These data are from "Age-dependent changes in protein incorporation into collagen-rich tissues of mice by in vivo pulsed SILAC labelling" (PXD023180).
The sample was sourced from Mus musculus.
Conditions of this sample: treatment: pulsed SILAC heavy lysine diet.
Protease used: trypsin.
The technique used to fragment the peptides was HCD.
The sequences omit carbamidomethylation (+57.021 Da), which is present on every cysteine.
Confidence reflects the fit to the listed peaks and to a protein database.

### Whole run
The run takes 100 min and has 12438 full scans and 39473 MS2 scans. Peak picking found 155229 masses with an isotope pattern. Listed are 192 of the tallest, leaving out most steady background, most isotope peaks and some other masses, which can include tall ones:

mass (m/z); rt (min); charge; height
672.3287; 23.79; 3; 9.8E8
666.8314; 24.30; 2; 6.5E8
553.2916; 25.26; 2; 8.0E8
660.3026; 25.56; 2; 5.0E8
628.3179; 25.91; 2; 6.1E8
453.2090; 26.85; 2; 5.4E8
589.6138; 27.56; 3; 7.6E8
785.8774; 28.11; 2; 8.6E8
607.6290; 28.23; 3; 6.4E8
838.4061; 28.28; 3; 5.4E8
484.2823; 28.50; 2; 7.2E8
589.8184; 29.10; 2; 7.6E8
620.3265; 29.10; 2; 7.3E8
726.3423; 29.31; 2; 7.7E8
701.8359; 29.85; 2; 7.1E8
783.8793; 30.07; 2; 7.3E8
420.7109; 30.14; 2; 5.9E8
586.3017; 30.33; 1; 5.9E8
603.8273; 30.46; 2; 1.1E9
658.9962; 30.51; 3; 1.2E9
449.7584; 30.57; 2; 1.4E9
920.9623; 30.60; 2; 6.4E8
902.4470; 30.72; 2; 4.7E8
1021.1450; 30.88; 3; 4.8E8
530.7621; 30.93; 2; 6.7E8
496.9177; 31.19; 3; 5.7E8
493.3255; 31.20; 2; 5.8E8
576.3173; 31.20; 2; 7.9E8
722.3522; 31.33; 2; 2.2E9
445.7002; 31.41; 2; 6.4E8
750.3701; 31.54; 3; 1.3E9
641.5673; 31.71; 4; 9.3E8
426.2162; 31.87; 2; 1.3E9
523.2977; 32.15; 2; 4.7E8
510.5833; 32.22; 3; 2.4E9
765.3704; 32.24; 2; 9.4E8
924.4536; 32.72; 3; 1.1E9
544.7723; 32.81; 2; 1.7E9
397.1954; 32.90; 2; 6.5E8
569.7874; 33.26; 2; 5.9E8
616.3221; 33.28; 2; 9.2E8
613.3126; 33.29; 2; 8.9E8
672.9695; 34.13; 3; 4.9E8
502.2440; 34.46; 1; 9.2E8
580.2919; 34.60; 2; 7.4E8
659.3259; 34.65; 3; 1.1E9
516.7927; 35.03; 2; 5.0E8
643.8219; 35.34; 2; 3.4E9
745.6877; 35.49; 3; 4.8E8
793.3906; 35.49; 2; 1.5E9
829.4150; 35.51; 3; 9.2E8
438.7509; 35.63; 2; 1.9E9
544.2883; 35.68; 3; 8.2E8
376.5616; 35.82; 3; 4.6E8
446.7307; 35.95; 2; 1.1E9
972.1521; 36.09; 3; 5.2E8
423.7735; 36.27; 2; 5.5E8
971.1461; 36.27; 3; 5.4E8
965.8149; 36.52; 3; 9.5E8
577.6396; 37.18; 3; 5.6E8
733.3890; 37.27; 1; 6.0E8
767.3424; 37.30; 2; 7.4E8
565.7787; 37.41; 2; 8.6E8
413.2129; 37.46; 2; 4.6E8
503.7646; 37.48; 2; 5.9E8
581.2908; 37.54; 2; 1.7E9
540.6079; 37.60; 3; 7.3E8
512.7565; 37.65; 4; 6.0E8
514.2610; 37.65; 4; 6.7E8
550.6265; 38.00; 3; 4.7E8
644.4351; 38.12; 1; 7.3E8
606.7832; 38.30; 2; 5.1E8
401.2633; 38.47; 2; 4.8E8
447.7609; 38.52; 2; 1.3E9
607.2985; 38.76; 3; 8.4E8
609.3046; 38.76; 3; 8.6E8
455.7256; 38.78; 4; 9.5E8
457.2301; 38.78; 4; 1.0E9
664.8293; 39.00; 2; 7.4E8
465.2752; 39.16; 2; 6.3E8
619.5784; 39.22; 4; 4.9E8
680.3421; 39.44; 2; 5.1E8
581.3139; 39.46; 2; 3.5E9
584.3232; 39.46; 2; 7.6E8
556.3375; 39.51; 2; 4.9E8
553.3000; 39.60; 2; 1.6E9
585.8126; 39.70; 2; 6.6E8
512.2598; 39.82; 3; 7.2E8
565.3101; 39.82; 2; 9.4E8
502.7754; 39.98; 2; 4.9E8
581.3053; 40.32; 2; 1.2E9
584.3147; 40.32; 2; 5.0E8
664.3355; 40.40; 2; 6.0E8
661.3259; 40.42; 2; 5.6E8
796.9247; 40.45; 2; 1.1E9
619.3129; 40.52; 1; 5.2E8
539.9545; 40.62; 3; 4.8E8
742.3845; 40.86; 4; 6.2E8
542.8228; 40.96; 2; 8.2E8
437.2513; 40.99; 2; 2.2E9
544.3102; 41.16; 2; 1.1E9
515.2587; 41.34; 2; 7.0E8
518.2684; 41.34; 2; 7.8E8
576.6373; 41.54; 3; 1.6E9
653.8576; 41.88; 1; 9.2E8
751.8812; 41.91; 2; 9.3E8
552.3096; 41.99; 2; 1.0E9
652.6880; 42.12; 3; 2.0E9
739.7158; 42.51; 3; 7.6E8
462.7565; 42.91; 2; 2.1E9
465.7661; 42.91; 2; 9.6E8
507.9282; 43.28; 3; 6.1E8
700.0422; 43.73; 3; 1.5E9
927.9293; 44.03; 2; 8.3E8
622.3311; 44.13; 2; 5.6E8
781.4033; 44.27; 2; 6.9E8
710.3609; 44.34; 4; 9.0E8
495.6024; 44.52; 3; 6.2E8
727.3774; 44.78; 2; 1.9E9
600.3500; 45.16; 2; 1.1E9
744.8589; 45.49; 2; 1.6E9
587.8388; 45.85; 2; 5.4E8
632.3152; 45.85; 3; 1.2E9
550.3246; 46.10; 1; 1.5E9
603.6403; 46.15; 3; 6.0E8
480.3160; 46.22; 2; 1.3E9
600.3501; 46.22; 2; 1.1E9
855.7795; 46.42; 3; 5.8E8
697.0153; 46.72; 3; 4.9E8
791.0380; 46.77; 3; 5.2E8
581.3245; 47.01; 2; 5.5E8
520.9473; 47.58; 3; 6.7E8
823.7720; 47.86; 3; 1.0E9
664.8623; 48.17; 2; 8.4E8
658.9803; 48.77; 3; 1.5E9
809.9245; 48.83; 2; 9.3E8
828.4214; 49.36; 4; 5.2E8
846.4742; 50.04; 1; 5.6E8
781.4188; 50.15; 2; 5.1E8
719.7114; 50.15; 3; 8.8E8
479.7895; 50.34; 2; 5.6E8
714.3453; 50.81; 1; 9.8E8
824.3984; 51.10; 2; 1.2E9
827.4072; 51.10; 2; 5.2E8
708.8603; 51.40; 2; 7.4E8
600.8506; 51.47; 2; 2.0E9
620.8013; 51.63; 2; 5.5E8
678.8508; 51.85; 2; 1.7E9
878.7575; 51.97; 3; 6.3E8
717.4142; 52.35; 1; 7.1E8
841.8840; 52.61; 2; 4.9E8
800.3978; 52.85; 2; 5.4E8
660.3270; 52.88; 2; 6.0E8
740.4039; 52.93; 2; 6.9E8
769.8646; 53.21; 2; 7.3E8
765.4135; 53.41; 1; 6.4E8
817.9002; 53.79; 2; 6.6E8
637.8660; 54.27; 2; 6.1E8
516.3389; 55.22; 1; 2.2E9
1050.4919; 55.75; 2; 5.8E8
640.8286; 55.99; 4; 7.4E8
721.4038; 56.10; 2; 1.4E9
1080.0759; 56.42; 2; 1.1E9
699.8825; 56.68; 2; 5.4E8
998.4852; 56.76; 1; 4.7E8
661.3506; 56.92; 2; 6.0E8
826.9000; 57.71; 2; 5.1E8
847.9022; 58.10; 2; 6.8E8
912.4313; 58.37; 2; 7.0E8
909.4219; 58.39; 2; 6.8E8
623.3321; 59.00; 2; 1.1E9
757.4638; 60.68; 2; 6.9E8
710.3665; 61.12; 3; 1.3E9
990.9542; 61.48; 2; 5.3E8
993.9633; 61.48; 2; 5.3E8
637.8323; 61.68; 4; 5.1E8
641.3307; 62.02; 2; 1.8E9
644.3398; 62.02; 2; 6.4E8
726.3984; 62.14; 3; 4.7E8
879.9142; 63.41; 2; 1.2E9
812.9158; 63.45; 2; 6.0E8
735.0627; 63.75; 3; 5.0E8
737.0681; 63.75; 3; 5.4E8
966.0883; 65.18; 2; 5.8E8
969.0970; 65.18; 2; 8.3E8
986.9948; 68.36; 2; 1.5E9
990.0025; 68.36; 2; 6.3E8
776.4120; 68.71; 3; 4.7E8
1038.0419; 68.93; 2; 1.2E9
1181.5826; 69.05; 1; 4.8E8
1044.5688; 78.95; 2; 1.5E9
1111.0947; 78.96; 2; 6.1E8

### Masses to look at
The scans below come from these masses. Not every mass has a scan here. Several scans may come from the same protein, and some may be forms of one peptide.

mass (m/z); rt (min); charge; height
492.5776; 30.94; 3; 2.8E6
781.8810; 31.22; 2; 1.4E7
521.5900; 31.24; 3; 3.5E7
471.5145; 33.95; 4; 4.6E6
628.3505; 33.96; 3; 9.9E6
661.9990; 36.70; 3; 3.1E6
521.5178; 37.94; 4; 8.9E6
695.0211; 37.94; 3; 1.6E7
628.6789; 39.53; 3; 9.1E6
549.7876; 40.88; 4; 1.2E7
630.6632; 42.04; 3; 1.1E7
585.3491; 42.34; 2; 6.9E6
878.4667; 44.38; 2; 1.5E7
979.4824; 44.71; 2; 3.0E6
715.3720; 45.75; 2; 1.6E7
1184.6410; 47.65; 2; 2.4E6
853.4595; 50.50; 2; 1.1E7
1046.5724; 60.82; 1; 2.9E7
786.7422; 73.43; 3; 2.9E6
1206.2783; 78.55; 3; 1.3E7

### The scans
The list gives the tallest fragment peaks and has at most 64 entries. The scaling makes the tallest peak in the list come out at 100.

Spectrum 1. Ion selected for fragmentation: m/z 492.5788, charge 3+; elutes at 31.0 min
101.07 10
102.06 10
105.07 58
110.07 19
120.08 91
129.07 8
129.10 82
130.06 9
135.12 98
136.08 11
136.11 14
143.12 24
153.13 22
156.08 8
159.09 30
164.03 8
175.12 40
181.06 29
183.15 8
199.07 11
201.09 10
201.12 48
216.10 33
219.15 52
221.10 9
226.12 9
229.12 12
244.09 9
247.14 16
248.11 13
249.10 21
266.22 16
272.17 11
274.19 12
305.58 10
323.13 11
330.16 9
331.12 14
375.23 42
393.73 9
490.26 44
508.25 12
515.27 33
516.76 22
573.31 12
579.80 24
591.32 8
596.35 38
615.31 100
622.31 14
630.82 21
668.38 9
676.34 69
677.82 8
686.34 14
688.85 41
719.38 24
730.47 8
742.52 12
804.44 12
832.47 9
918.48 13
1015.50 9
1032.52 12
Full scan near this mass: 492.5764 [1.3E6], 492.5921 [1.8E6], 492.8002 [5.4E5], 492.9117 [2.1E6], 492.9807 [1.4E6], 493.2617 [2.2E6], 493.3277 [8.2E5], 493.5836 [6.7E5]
Interpretation: SQDINNKWDTVR, probability 99%
Fragment annotation: immonium Q = 101.07, immonium W = 159.09, y1 = 175.12, b2-NH3 = 199.07, b2 = 216.10, y2 = 274.19, y5-NH3²⁺ = 330.16, b3 = 331.12, y3 = 375.23, y4 = 490.26, y8-NH3²⁺ = 508.25, y8²⁺ = 516.76, y9²⁺ = 573.31, y10-NH3²⁺ = 622.31, y10²⁺ = 630.82, y5 = 676.34, y11-NH3²⁺ = 686.34, y6 = 804.44, y7 = 918.48, y8-NH3 = 1015.50, y8 = 1032.52

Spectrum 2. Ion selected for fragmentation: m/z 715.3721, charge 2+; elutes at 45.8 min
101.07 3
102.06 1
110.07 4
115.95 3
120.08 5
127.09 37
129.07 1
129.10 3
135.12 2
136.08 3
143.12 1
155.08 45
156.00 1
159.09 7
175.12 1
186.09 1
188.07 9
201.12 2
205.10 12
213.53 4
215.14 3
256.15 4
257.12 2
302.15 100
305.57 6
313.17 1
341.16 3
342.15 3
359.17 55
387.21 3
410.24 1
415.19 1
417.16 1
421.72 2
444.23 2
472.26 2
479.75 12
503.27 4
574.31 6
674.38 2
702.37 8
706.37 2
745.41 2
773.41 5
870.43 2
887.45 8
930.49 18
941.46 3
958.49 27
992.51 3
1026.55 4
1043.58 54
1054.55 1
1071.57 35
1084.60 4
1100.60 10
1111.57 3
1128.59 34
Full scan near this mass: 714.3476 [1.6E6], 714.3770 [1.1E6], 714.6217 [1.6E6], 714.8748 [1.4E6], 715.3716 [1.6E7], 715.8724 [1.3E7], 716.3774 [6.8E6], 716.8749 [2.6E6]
Interpretation: RQFAAQANAIGPW, probability 99%
Fragment annotation: immonium Q = 101.07, immonium F = 120.08, GP-CO internal = 127.09, GP internal = 155.08, immonium W = 159.09, AN internal = 186.09, y1 = 205.10, ANA internal = 257.12, y2 = 302.15, y3-H2O = 341.16, y3 = 359.17, b7²⁺ = 387.21, b8²⁺ = 444.23, y4 = 472.26, b9²⁺ = 479.75, b4 = 503.27, b5 = 574.31, a6 = 674.38, b6 = 702.37, precursor-H2O²⁺ = 706.37, a7 = 745.41, b7 = 773.41, b8-NH3 = 870.43, b8 = 887.45, a9 = 930.49, b9-NH3 = 941.46, b9 = 958.49, a10 = 1043.58, b10-NH3 = 1054.55, b10 = 1071.57, a11 = 1100.60, b11-NH3 = 1111.57, b11 = 1128.59

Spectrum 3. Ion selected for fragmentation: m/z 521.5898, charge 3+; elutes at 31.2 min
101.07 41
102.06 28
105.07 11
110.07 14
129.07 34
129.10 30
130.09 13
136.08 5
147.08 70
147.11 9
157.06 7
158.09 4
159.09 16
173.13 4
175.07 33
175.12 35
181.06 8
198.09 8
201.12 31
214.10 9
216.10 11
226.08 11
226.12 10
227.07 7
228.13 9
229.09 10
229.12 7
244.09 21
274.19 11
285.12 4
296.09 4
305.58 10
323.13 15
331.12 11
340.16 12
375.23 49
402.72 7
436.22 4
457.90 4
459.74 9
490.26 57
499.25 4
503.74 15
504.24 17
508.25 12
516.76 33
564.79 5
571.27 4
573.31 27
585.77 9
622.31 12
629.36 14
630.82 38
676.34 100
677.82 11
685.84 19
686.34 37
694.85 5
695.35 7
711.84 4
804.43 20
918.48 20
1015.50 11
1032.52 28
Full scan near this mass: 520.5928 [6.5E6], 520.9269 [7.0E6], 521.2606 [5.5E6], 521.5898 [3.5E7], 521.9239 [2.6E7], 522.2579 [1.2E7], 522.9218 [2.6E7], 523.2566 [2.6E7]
Against scan 1, this peptide measures about 87.03 Da heavier. The peaks in common include that scan's y4, y5, y6, y7, y8, y8²⁺, y9²⁺ and y10²⁺.
Interpretation: SSQDINNKWDTVR, probability 99%
Fragment annotation: immonium Q = 101.07, a2 = 147.08, b2-H2O = 157.06, y1-NH3 = 158.09, immonium W = 159.09, TV-CO internal = 173.13, b2 = 175.07, y1 = 175.12, SQ-H2O internal = 198.09, TV internal = 201.12, SQ internal = 216.10, IN internal = 228.13, NN internal = 229.09, DI internal = 229.12, QD internal = 244.09, y2 = 274.19, b3-H2O = 285.12, SQD internal = 331.12, y3 = 375.23, y6²⁺ = 402.72, y7²⁺ = 459.74, y4 = 490.26, y8-NH3²⁺ = 508.25, y8²⁺ = 516.76, y9-NH3²⁺ = 564.79, y9²⁺ = 573.31, y10-NH3²⁺ = 622.31, y10²⁺ = 630.82, y5 = 676.34, y11-H2O²⁺ = 685.84, y11-NH3²⁺ = 686.34, y11²⁺ = 694.85, y11²⁺+i = 695.35, y6 = 804.43, y7 = 918.48, y8-NH3 = 1015.50, y8 = 1032.52

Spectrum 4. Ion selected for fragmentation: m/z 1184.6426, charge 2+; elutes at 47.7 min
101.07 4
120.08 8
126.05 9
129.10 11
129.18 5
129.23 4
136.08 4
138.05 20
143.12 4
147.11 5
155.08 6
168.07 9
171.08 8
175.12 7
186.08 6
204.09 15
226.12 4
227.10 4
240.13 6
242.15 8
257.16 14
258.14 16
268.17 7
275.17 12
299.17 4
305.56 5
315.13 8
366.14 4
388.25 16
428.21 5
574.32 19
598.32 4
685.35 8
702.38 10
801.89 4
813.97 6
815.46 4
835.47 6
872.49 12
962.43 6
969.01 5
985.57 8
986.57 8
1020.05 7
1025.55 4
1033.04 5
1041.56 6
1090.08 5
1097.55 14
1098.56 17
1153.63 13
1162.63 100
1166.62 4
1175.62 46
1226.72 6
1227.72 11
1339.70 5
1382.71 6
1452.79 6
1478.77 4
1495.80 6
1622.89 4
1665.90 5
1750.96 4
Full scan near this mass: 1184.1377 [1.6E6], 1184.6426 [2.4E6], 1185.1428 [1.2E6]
Interpretation: ATLPEADRERGAILGIQGEIQK picked at isotope +3, probability 90%
Fragment annotation: immonium Q = 101.07, y1-H2O = 129.10, y1 = 147.11, b2-H2O = 155.08, GAI internal = 242.15, y2-H2O = 257.16, y2-NH3 = 258.14, b3-H2O = 268.17, y2 = 275.17, GIQ internal = 299.17, QGE internal = 315.13, y3 = 388.25, IQGE internal = 428.21, y5 = 574.32, y6-NH3 = 685.35, y6 = 702.38, y7 = 815.46, y8 = 872.49, y9 = 985.57, y9+i = 986.57

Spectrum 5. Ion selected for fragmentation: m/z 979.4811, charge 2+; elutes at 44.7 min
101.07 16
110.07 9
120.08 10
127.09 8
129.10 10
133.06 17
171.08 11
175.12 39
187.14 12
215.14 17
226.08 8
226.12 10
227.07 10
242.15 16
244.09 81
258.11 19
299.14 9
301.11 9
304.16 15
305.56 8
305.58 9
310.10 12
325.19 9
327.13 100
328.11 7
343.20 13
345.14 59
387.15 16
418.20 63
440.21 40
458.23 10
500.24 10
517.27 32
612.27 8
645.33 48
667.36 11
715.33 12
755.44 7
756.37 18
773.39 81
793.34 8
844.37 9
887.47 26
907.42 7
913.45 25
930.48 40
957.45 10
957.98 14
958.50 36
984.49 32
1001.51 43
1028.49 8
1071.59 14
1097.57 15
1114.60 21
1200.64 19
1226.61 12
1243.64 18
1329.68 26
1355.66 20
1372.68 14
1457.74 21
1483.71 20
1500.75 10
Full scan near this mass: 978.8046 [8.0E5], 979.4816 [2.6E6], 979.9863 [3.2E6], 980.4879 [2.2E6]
Interpretation: DQTLQEELAR(cit)QQVNER, probability 90%
Fragment annotation: immonium Q = 101.07, y1 = 175.12, TL-CO internal = 187.14, TL internal = 215.14, b2-H2O = 226.08, b2-NH3 = 227.07, LQ internal = 242.15, b2 = 244.09, QE internal = 258.11, y2 = 304.16, QTL-H2O internal = 325.19, b3-H2O = 327.13, b3-NH3 = 328.11, QTL internal = 343.20, b3 = 345.14, QEE internal = 387.15, y3 = 418.20, b4-H2O = 440.21, b4 = 458.23, LQEE internal = 500.24, y4 = 517.27, y5 = 645.33, b6 = 715.33, y6-NH3 = 756.37, y6 = 773.39, b7 = 844.37, y7-NH3 = 913.45, y7 = 930.48, b8 = 957.45, y8-NH3 = 984.49, y8 = 1001.51, b9 = 1028.49, y9-NH3 = 1097.57, y9 = 1114.60, y10-NH3 = 1226.61, y10 = 1243.64, y11-NH3 = 1355.66, y11 = 1372.68, y12-NH3 = 1483.71, y12 = 1500.75

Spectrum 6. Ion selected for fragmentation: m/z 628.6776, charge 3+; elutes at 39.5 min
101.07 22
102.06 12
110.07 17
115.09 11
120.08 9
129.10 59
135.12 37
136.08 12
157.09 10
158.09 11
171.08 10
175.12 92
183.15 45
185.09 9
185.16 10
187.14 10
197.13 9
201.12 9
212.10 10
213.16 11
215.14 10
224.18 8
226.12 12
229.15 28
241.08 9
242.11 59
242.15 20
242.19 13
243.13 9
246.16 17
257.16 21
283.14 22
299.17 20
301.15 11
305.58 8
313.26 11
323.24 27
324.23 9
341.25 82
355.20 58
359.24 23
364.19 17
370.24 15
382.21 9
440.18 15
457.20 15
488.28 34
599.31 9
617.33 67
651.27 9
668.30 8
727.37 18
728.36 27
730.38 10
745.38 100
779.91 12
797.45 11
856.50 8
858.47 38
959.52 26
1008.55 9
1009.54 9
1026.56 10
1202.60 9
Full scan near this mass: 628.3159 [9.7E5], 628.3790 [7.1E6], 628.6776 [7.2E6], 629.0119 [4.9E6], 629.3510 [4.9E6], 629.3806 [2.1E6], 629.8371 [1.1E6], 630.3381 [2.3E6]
Interpretation: KLVPSR(cit)DQTLQEELAR, probability 90%
Fragment annotation: immonium Q = 101.07, immonium E = 102.06, y1-NH3 = 158.09, y1 = 175.12, PS internal = 185.09, LV-CO internal = 185.16, TL-CO internal = 187.14, VP internal = 197.13, LV internal = 213.16, TL internal = 215.14, b2-H2O = 224.18, LQ internal = 242.15, b2 = 242.19, EL internal = 243.13, y2 = 246.16, a3 = 313.26, b3-H2O = 323.24, b3-NH3 = 324.23, b3 = 341.25, y3 = 359.24, y6-H2O²⁺ = 364.19, PSR(cit)D internal = 457.20, y4 = 488.28, y5-H2O = 599.31, y5 = 617.33, y6-H2O = 727.37, y6-NH3 = 728.36, y6 = 745.38, b7 = 797.45, y7 = 858.47, y8 = 959.52, b9-H2O = 1008.55, b9-NH3 = 1009.54, b9 = 1026.56, y10 = 1202.60

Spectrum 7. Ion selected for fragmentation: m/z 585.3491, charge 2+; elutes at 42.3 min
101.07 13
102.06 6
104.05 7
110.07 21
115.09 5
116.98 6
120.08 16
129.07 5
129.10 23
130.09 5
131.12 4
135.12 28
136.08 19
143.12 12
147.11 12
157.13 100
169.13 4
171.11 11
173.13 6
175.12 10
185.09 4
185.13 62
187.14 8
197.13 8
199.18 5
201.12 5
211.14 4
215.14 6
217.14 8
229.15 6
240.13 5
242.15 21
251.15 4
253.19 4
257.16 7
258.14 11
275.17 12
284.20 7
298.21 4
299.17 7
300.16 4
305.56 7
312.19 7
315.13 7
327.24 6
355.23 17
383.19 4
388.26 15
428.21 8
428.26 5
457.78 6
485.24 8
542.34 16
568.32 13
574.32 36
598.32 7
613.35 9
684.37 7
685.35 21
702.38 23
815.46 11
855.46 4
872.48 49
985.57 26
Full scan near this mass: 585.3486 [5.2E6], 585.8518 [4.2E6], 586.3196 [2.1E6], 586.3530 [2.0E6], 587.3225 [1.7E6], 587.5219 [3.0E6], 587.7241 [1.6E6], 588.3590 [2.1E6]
Interpretation: AILGIQGEIQK, probability 99%
Fragment annotation: immonium Q = 101.07, immonium E = 102.06, y1-H2O = 129.10, y1-NH3 = 130.09, LG-CO internal = 143.12, y1 = 147.11, a2 = 157.13, LG internal = 171.11, b2 = 185.13, IQ internal = 242.15, y2-H2O = 257.16, y2-NH3 = 258.14, y2 = 275.17, ILG internal = 284.20, b3 = 298.21, GIQ internal = 299.17, GEI internal = 300.16, QGE internal = 315.13, a4 = 327.24, b4 = 355.23, y3 = 388.26, IQGE internal = 428.21, y5 = 574.32, y6-H2O = 684.37, y6-NH3 = 685.35, y6 = 702.38, y7 = 815.46, y8-NH3 = 855.46, y8 = 872.48, y9 = 985.57

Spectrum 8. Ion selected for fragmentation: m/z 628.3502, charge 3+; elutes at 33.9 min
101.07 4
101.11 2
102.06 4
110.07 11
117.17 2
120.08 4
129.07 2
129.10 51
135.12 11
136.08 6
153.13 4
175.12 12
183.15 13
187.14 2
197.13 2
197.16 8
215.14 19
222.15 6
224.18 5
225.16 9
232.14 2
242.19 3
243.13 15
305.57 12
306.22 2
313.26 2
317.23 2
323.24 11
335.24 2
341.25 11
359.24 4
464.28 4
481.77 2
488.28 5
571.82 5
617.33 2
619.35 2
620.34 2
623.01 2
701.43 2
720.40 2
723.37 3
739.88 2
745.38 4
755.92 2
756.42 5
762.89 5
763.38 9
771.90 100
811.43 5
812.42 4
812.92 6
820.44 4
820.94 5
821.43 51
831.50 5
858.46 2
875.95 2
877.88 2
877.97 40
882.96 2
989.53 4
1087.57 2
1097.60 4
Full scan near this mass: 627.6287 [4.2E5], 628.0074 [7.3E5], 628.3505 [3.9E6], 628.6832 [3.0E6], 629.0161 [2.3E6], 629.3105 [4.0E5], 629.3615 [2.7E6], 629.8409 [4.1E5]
Relative to scan 6, this peptide measures about 0.98 Da lighter. The peaks in common include scan 6's b2, b3, y1, y3, y4, y5, y6 and y7.
Interpretation: KLVPSRDQTLQEELAR, probability 99%
Fragment annotation: immonium Q = 101.07, a1 = 101.11, immonium E = 102.06, y1 = 175.12, TL-CO internal = 187.14, VP internal = 197.13, TL internal = 215.14, b2-H2O = 224.18, b2-NH3 = 225.16, b2 = 242.19, EL internal = 243.13, a3 = 313.26, b3-H2O = 323.24, b3 = 341.25, y3 = 359.24, y4 = 488.28, y5 = 617.33, y12²⁺ = 723.37, y6 = 745.38, y13-H2O²⁺ = 762.89, y13-NH3²⁺ = 763.38, y13²⁺ = 771.90, y14-H2O²⁺ = 812.42, y14-NH3²⁺ = 812.92, y14²⁺ = 821.43, y7 = 858.46, y15²⁺ = 877.97, y9 = 1087.57

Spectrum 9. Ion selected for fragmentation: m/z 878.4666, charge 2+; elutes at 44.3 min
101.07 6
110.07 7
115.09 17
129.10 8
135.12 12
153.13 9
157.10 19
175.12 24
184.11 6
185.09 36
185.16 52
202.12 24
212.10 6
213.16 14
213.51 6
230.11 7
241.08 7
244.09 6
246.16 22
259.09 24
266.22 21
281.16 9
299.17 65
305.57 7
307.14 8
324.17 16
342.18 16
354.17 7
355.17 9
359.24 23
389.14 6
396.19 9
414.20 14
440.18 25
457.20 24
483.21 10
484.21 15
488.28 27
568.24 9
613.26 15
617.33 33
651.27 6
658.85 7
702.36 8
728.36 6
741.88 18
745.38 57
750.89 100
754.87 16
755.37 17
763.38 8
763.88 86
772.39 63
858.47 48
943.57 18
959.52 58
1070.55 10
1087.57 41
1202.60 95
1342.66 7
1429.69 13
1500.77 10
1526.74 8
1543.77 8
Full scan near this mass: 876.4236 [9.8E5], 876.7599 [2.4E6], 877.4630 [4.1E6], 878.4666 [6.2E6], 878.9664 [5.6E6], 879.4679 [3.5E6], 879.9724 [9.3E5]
Relative to scan 6, the neutral mass is about 128.09 Da lighter. The peaks in common include scan 6's y2, y3, y4, y5, y6, y7, y8 and y10. Shifted by that mass: that scan's b3 to 213.16 (b2 here).
Interpretation: LVPSR(cit)DQTLQEELAR, probability 90%
Fragment annotation: immonium Q = 101.07, PS-CO internal = 157.10, y1 = 175.12, PS internal = 185.09, a2 = 185.16, QT-CO internal = 202.12, QT-H2O internal = 212.10, b2 = 213.16, QT internal = 230.11, EE-H2O internal = 241.08, DQ internal = 244.09, y2 = 246.16, EE internal = 259.09, PSR(cit)-H2O internal = 324.17, PSR(cit) internal = 342.18, y3 = 359.24, PSR(cit)D internal = 457.20, y4 = 488.28, y5 = 617.33, y6-NH3 = 728.36, y6 = 745.38, y13-H2O²⁺ = 763.38, y13-NH3²⁺ = 763.88, y13²⁺ = 772.39, y7 = 858.47, y8 = 959.52, y9-NH3 = 1070.55, y9 = 1087.57, y10 = 1202.60, y11-NH3 = 1342.66, y12-NH3 = 1429.69, y13-NH3 = 1526.74, y13 = 1543.77

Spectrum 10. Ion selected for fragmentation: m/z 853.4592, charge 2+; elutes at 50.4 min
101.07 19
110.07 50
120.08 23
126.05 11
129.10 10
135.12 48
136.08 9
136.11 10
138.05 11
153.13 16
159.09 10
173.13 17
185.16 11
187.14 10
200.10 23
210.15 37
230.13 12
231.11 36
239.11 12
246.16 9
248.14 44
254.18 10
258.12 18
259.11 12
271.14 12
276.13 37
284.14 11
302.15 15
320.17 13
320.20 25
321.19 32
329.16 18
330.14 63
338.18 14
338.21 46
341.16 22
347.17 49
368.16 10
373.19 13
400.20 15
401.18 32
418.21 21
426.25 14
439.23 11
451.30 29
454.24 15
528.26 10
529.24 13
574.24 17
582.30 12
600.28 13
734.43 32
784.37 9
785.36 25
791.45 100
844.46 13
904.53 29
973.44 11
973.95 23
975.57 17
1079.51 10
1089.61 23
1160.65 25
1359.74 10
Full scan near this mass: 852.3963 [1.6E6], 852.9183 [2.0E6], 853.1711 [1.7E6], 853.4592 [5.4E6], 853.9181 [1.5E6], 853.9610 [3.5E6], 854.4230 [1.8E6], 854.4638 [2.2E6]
Interpretation: QFAAQANAIGPWIQGK(+6), probability 99%
Fragment annotation: a1 = 101.07, immonium F = 120.08, y1-H2O = 135.12, y1-NH3 = 136.11, y1 = 153.13, immonium W = 159.09, AQ internal = 200.10, y2 = 210.15, a2 = 248.14, b2-H2O = 258.12, b2-NH3 = 259.11, AAQ internal = 271.14, b2 = 276.13, PW internal = 284.14, y3-H2O = 320.20, y3-NH3 = 321.19, b3-H2O = 329.16, b3-NH3 = 330.14, y3 = 338.21, GPW internal = 341.16, b3 = 347.17, b4-H2O = 400.20, b4-NH3 = 401.18, b4 = 418.21, y4 = 451.30, IGPW internal = 454.24, b5-H2O = 528.26, b5-NH3 = 529.24, PWIQG internal = 582.30, b6-NH3 = 600.28, y6 = 734.43, b8-H2O = 784.37, b8-NH3 = 785.36, y7 = 791.45, precursor-H2O²⁺ = 844.46, y8 = 904.53, y9 = 975.57, y10 = 1089.61, y11 = 1160.65, y13 = 1359.74

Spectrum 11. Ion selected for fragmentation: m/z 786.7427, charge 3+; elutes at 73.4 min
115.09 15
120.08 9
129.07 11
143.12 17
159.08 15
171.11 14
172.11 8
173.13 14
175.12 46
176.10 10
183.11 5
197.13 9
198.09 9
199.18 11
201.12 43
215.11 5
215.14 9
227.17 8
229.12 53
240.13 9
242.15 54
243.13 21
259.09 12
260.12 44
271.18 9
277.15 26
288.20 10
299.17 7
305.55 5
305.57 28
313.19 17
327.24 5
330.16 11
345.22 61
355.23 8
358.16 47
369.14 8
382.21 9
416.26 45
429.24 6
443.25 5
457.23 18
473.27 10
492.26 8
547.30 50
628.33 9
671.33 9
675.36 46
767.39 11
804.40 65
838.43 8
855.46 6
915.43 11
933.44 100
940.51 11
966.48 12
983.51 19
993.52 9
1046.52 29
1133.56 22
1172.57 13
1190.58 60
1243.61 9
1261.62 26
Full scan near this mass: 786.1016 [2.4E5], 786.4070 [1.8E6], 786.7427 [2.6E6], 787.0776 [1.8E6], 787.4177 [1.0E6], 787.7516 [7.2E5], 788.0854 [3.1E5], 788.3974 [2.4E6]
Interpretation: VEEVGRLAAGLAGSLEEQMAGLR picked at isotope +2, probability 90%
Fragment annotation: AG internal = 129.07, GL-CO internal = 143.12, GL internal = 171.11, y1 = 175.12, a2 = 201.12, LE-CO internal = 215.14, b2 = 229.12, AGL internal = 242.15, LE internal = 243.13, EE internal = 259.09, y2-NH3 = 271.18, y2 = 288.20, GLAG internal = 299.17, LAAG internal = 313.19, a3 = 330.16, y3 = 345.22, b3 = 358.16, y4 = 416.26, b4 = 457.23, y5 = 547.30, y6 = 675.36, y7 = 804.40, y8-H2O = 915.43, y8 = 933.44, y9 = 1046.52, y10 = 1133.56, y11-H2O = 1172.57, y11 = 1190.58, y12-H2O = 1243.61, y12 = 1261.62

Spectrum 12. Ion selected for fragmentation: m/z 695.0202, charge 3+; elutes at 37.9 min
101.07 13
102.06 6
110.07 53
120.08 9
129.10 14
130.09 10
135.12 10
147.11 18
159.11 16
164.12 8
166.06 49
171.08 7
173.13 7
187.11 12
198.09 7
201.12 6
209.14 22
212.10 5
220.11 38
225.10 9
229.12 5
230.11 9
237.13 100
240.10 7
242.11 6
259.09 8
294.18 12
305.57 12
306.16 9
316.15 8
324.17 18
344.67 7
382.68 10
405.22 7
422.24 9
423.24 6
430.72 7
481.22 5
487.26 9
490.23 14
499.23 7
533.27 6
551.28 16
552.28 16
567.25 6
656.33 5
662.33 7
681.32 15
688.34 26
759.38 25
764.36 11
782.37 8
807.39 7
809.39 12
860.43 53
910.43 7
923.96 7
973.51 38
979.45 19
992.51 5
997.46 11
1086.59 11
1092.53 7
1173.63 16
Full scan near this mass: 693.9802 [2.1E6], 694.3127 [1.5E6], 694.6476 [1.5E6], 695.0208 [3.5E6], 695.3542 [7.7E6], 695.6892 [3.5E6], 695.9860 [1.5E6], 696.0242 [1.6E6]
Interpretation: VHSVEETQSLLTAHEQFK, probability 99%
Fragment annotation: immonium Q = 101.07, immonium E = 102.06, immonium H = 110.07, immonium F = 120.08, y1-H2O = 129.10, y1-NH3 = 130.09, y1 = 147.11, SV-CO internal = 159.11, SL-CO internal = 173.13, SV internal = 187.11, SL internal = 201.12, a2 = 209.14, TQ-H2O internal = 212.10, HS internal = 225.10, VE internal = 229.12, TQ internal = 230.11, b2 = 237.13, EE internal = 259.09, y2 = 294.18, b3-H2O = 306.16, SVE internal = 316.15, b3 = 324.17, y5²⁺ = 344.67, b7-H2O²⁺ = 382.68, b4-H2O = 405.22, y3 = 422.24, b4 = 423.24, y7²⁺ = 430.72, y8²⁺ = 487.26, b9-H2O²⁺ = 490.23, b9²⁺ = 499.23, y4-H2O = 533.27, y4 = 551.28, b5 = 552.28, b6 = 681.32, y5 = 688.34, y6 = 759.38, b7-H2O = 764.36, b7 = 782.37, y7 = 860.43, b8 = 910.43, y16²⁺ = 923.96, y8 = 973.51, b9-H2O = 979.45, b9 = 997.46, y9 = 1086.59, b10-H2O = 1092.53, y10 = 1173.63

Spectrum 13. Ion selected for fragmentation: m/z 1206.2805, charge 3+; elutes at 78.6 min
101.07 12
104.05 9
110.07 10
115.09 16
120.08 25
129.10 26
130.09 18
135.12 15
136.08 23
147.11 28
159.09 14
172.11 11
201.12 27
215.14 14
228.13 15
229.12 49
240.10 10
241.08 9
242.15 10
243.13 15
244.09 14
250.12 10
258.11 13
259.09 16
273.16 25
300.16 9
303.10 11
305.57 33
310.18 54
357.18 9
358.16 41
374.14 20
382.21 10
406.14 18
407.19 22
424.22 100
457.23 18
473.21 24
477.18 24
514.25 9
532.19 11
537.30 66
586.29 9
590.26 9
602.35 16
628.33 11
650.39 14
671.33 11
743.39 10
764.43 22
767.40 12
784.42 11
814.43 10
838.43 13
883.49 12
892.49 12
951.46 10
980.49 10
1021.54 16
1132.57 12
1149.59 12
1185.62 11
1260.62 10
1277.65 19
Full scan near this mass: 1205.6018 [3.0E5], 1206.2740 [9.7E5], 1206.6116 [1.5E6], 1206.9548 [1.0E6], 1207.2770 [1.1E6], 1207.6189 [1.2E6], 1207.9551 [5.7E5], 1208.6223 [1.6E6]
Interpretation: VEEVGRLAAGLAGSLEEQMAGLRQQEQNIINYK picked at isotope +2, probability 40%; alternatively VEEVGRLAAGLAGSLEEQ(deam)MAGLRQQEQNIINYK picked at isotope +1, probability 20%; alternatively VEEVGRLAAGLAGSLEEQMAGLRQ(deam)QEQNIINYK picked at isotope +1, probability 15%; alternatively VEEVGRLAAGLAGSLEEQMAGLRQQ(deam)EQNIINYK picked at isotope +1, probability 15%
Fragment annotation under the best match: immonium Q = 101.07, immonium M = 104.05, y1-H2O = 129.10, y1-NH3 = 130.09, immonium Y = 136.08, y1 = 147.11, a2 = 201.12, LE-CO internal = 215.14, NI internal = 228.13, b2 = 229.12, EQ-H2O internal = 240.10, EE-H2O internal = 241.08, AGL internal = 242.15, LE internal = 243.13, EQ internal = 258.11, EE internal = 259.09, y2 = 310.18, b3 = 358.16, y3-NH3 = 407.19, y3 = 424.22, b4 = 457.23, b5 = 514.25, y4 = 537.30, y5 = 650.39, y6 = 764.43, y7 = 892.49, y8 = 1021.54, y9-NH3 = 1132.57, y9 = 1149.59, y22²⁺ = 1260.62, y10 = 1277.65

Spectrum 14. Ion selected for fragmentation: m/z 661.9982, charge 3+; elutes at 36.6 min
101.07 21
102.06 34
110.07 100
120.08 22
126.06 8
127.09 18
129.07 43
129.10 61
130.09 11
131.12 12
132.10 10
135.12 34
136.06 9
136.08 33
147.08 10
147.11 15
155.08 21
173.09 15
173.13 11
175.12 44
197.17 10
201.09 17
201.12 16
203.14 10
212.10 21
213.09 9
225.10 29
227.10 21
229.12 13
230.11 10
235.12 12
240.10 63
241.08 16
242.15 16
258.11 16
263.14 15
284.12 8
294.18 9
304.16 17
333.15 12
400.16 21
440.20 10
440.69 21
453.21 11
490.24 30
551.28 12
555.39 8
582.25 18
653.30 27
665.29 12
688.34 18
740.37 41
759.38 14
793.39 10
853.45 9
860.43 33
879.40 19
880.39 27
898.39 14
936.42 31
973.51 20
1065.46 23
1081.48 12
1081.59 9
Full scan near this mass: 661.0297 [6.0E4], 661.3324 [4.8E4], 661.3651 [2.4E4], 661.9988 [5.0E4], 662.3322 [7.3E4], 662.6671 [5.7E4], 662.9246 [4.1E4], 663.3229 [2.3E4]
Relative to scan 12, the neutral mass is about 99.07 Da lighter. Shared peaks include scan 12's y1, y2, y4, y5, y6, y7 and y8. Moved by the same mass: that scan's b3 to 225.10 (b2 here), b5 to 453.21 (b4 here), b6 to 582.25 (b5 here), b9 to 898.39 (b8 here).
Interpretation: HSVEETQSLLTAHEQFK, probability 99%
Fragment annotation: immonium Q = 101.07, immonium E = 102.06, immonium H = 110.07, immonium F = 120.08, y1-H2O = 129.10, y1-NH3 = 130.09, y1 = 147.11, b2 = 225.10, y2 = 294.18, b6-H2O²⁺ = 333.15, b8-H2O²⁺ = 440.69, b4 = 453.21, y4 = 551.28, b5 = 582.25, b6-H2O = 665.29, y5 = 688.34, y6 = 759.38, y7 = 860.43, b8-H2O = 880.39, b8 = 898.39, y8 = 973.51

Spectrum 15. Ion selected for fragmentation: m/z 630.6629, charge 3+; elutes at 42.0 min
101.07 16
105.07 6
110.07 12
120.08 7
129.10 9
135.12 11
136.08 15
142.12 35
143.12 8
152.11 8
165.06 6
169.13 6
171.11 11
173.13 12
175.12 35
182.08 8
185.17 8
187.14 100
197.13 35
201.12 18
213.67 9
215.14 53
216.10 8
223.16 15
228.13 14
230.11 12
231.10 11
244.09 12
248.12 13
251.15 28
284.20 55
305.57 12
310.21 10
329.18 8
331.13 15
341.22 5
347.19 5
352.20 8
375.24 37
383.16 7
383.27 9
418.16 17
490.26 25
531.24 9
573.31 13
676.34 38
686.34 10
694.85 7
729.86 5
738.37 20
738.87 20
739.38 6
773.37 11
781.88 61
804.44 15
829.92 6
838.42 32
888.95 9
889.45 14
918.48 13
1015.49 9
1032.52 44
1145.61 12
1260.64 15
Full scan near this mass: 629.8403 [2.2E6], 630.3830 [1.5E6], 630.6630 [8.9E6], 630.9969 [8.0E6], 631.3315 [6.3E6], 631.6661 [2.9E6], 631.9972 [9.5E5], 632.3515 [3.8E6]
Against scan 3, this peptide measures about 327.22 Da heavier. The peaks in common include scan 3's y3, y4, y5, y6, y7, y8, y9²⁺ and y11²⁺.
Interpretation: ITLSSQDINNKWDTVR, probability 99%
Fragment annotation: immonium Q = 101.07, LS-CO internal = 173.13, y1 = 175.12, a2 = 187.14, b2-H2O = 197.13, LS internal = 201.12, b2 = 215.14, SQ internal = 216.10, IN internal = 228.13, QD internal = 244.09, b3-H2O = 310.21, SQD internal = 331.13, y3 = 375.24, SSQD internal = 418.16, y4 = 490.26, y9²⁺ = 573.31, y5 = 676.34, y11-NH3²⁺ = 686.34, y11²⁺ = 694.85, y12-NH3²⁺ = 729.86, y12²⁺ = 738.37, y12²⁺+i = 738.87, y13-NH3²⁺ = 773.37, y13²⁺ = 781.88, y6 = 804.44, y14-NH3²⁺ = 829.92, y14²⁺ = 838.42, y15²⁺ = 888.95, y15²⁺+i = 889.45, y7 = 918.48, y8-NH3 = 1015.49, y8 = 1032.52, y9 = 1145.61, y10 = 1260.64

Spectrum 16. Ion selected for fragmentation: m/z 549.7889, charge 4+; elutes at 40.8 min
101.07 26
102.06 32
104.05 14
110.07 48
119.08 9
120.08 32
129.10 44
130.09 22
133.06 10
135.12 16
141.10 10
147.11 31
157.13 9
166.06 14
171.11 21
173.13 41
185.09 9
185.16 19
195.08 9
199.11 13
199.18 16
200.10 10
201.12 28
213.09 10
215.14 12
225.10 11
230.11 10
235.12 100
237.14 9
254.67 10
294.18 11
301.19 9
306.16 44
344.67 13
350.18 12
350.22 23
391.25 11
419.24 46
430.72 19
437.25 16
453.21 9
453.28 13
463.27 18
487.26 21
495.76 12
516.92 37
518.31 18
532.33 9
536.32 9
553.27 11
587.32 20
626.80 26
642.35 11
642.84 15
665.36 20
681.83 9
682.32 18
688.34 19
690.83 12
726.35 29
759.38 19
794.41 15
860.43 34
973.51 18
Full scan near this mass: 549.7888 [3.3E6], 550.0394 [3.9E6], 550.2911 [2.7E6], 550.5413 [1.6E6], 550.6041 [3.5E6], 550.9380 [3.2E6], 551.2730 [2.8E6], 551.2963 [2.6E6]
Relative to scan 12, the neutral mass is about 113.09 Da heavier. Recurring here: that scan's y2, y5, y5²⁺, y6, y7, y7²⁺, y8 and y8²⁺. Shifted by that mass: scan 12's b2 to 350.22 (b3 here), b3 to 437.25 (b4 here), b4 to 536.32 (b5 here), b5 to 665.36 (b6 here), b6 to 794.41 (b7 here).
Interpretation: LVHSVEETQSLLTAHEQFK, probability 99%
Fragment annotation: immonium Q = 101.07, immonium E = 102.06, immonium H = 110.07, immonium F = 120.08, y1-H2O = 129.10, y1-NH3 = 130.09, y1 = 147.11, a2 = 185.16, y2 = 294.18, y5²⁺ = 344.67, b3 = 350.22, b4-H2O = 419.24, y7²⁺ = 430.72, b4 = 437.25, HSVE internal = 453.21, y8²⁺ = 487.26, b5-H2O = 518.31, b5 = 536.32, y10²⁺ = 587.32, y11-NH3²⁺ = 642.84, b6 = 665.36, y5 = 688.34, y6 = 759.38, b7 = 794.41, y7 = 860.43, y8 = 973.51

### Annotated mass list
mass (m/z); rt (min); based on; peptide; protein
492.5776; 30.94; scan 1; SQDINNKWDTVR; Actn3
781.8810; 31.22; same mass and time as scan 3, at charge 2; SSQDINNKWDTVR; Actn3
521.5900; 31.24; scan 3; SSQDINNKWDTVR; Actn3
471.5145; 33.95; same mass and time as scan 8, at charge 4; KLVPSRDQTLQEELAR; Actn3
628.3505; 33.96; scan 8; KLVPSRDQTLQEELAR; Actn3
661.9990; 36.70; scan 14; HSVEETQSLLTAHEQFK; Actn3
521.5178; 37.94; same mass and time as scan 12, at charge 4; VHSVEETQSLLTAHEQFK; Actn3
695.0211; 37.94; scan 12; VHSVEETQSLLTAHEQFK; Actn3
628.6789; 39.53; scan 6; KLVPSR(cit)DQTLQEELAR; Actn3
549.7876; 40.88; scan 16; LVHSVEETQSLLTAHEQFK; Actn3
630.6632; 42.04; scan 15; ITLSSQDINNKWDTVR; Actn3
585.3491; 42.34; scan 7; AILGIQGEIQK; Actn3
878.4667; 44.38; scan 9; LVPSR(cit)DQTLQEELAR; Actn3
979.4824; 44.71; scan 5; DQTLQEELAR(cit)QQVNER; Actn3
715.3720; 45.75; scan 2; RQFAAQANAIGPW; Actn3 (or a close relative)
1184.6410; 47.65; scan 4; ATLPEADRERGAILGIQGEIQK picked at isotope +3; Actn3
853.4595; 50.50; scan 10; QFAAQANAIGPWIQGK(+6); Actn3
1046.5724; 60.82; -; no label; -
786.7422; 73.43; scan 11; VEEVGRLAAGLAGSLEEQMAGLR picked at isotope +2; Actn3
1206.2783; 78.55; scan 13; VEEVGRLAAGLAGSLEEQMAGLRQQEQNIINYK picked at isotope +2 (uncertain); Actn3

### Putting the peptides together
- Scans 1, 2, 3, 4, 5, 6, 7, 8, 9, 10, 11, 12, 13, 14, 15 and 16: 15 peptides of Alpha-actinin-3 (Actn3, O88990). These scans cover residues 550-590, 606-643 and 646-695 of its 900 residues. 1 of the peptides could also come from a close relative.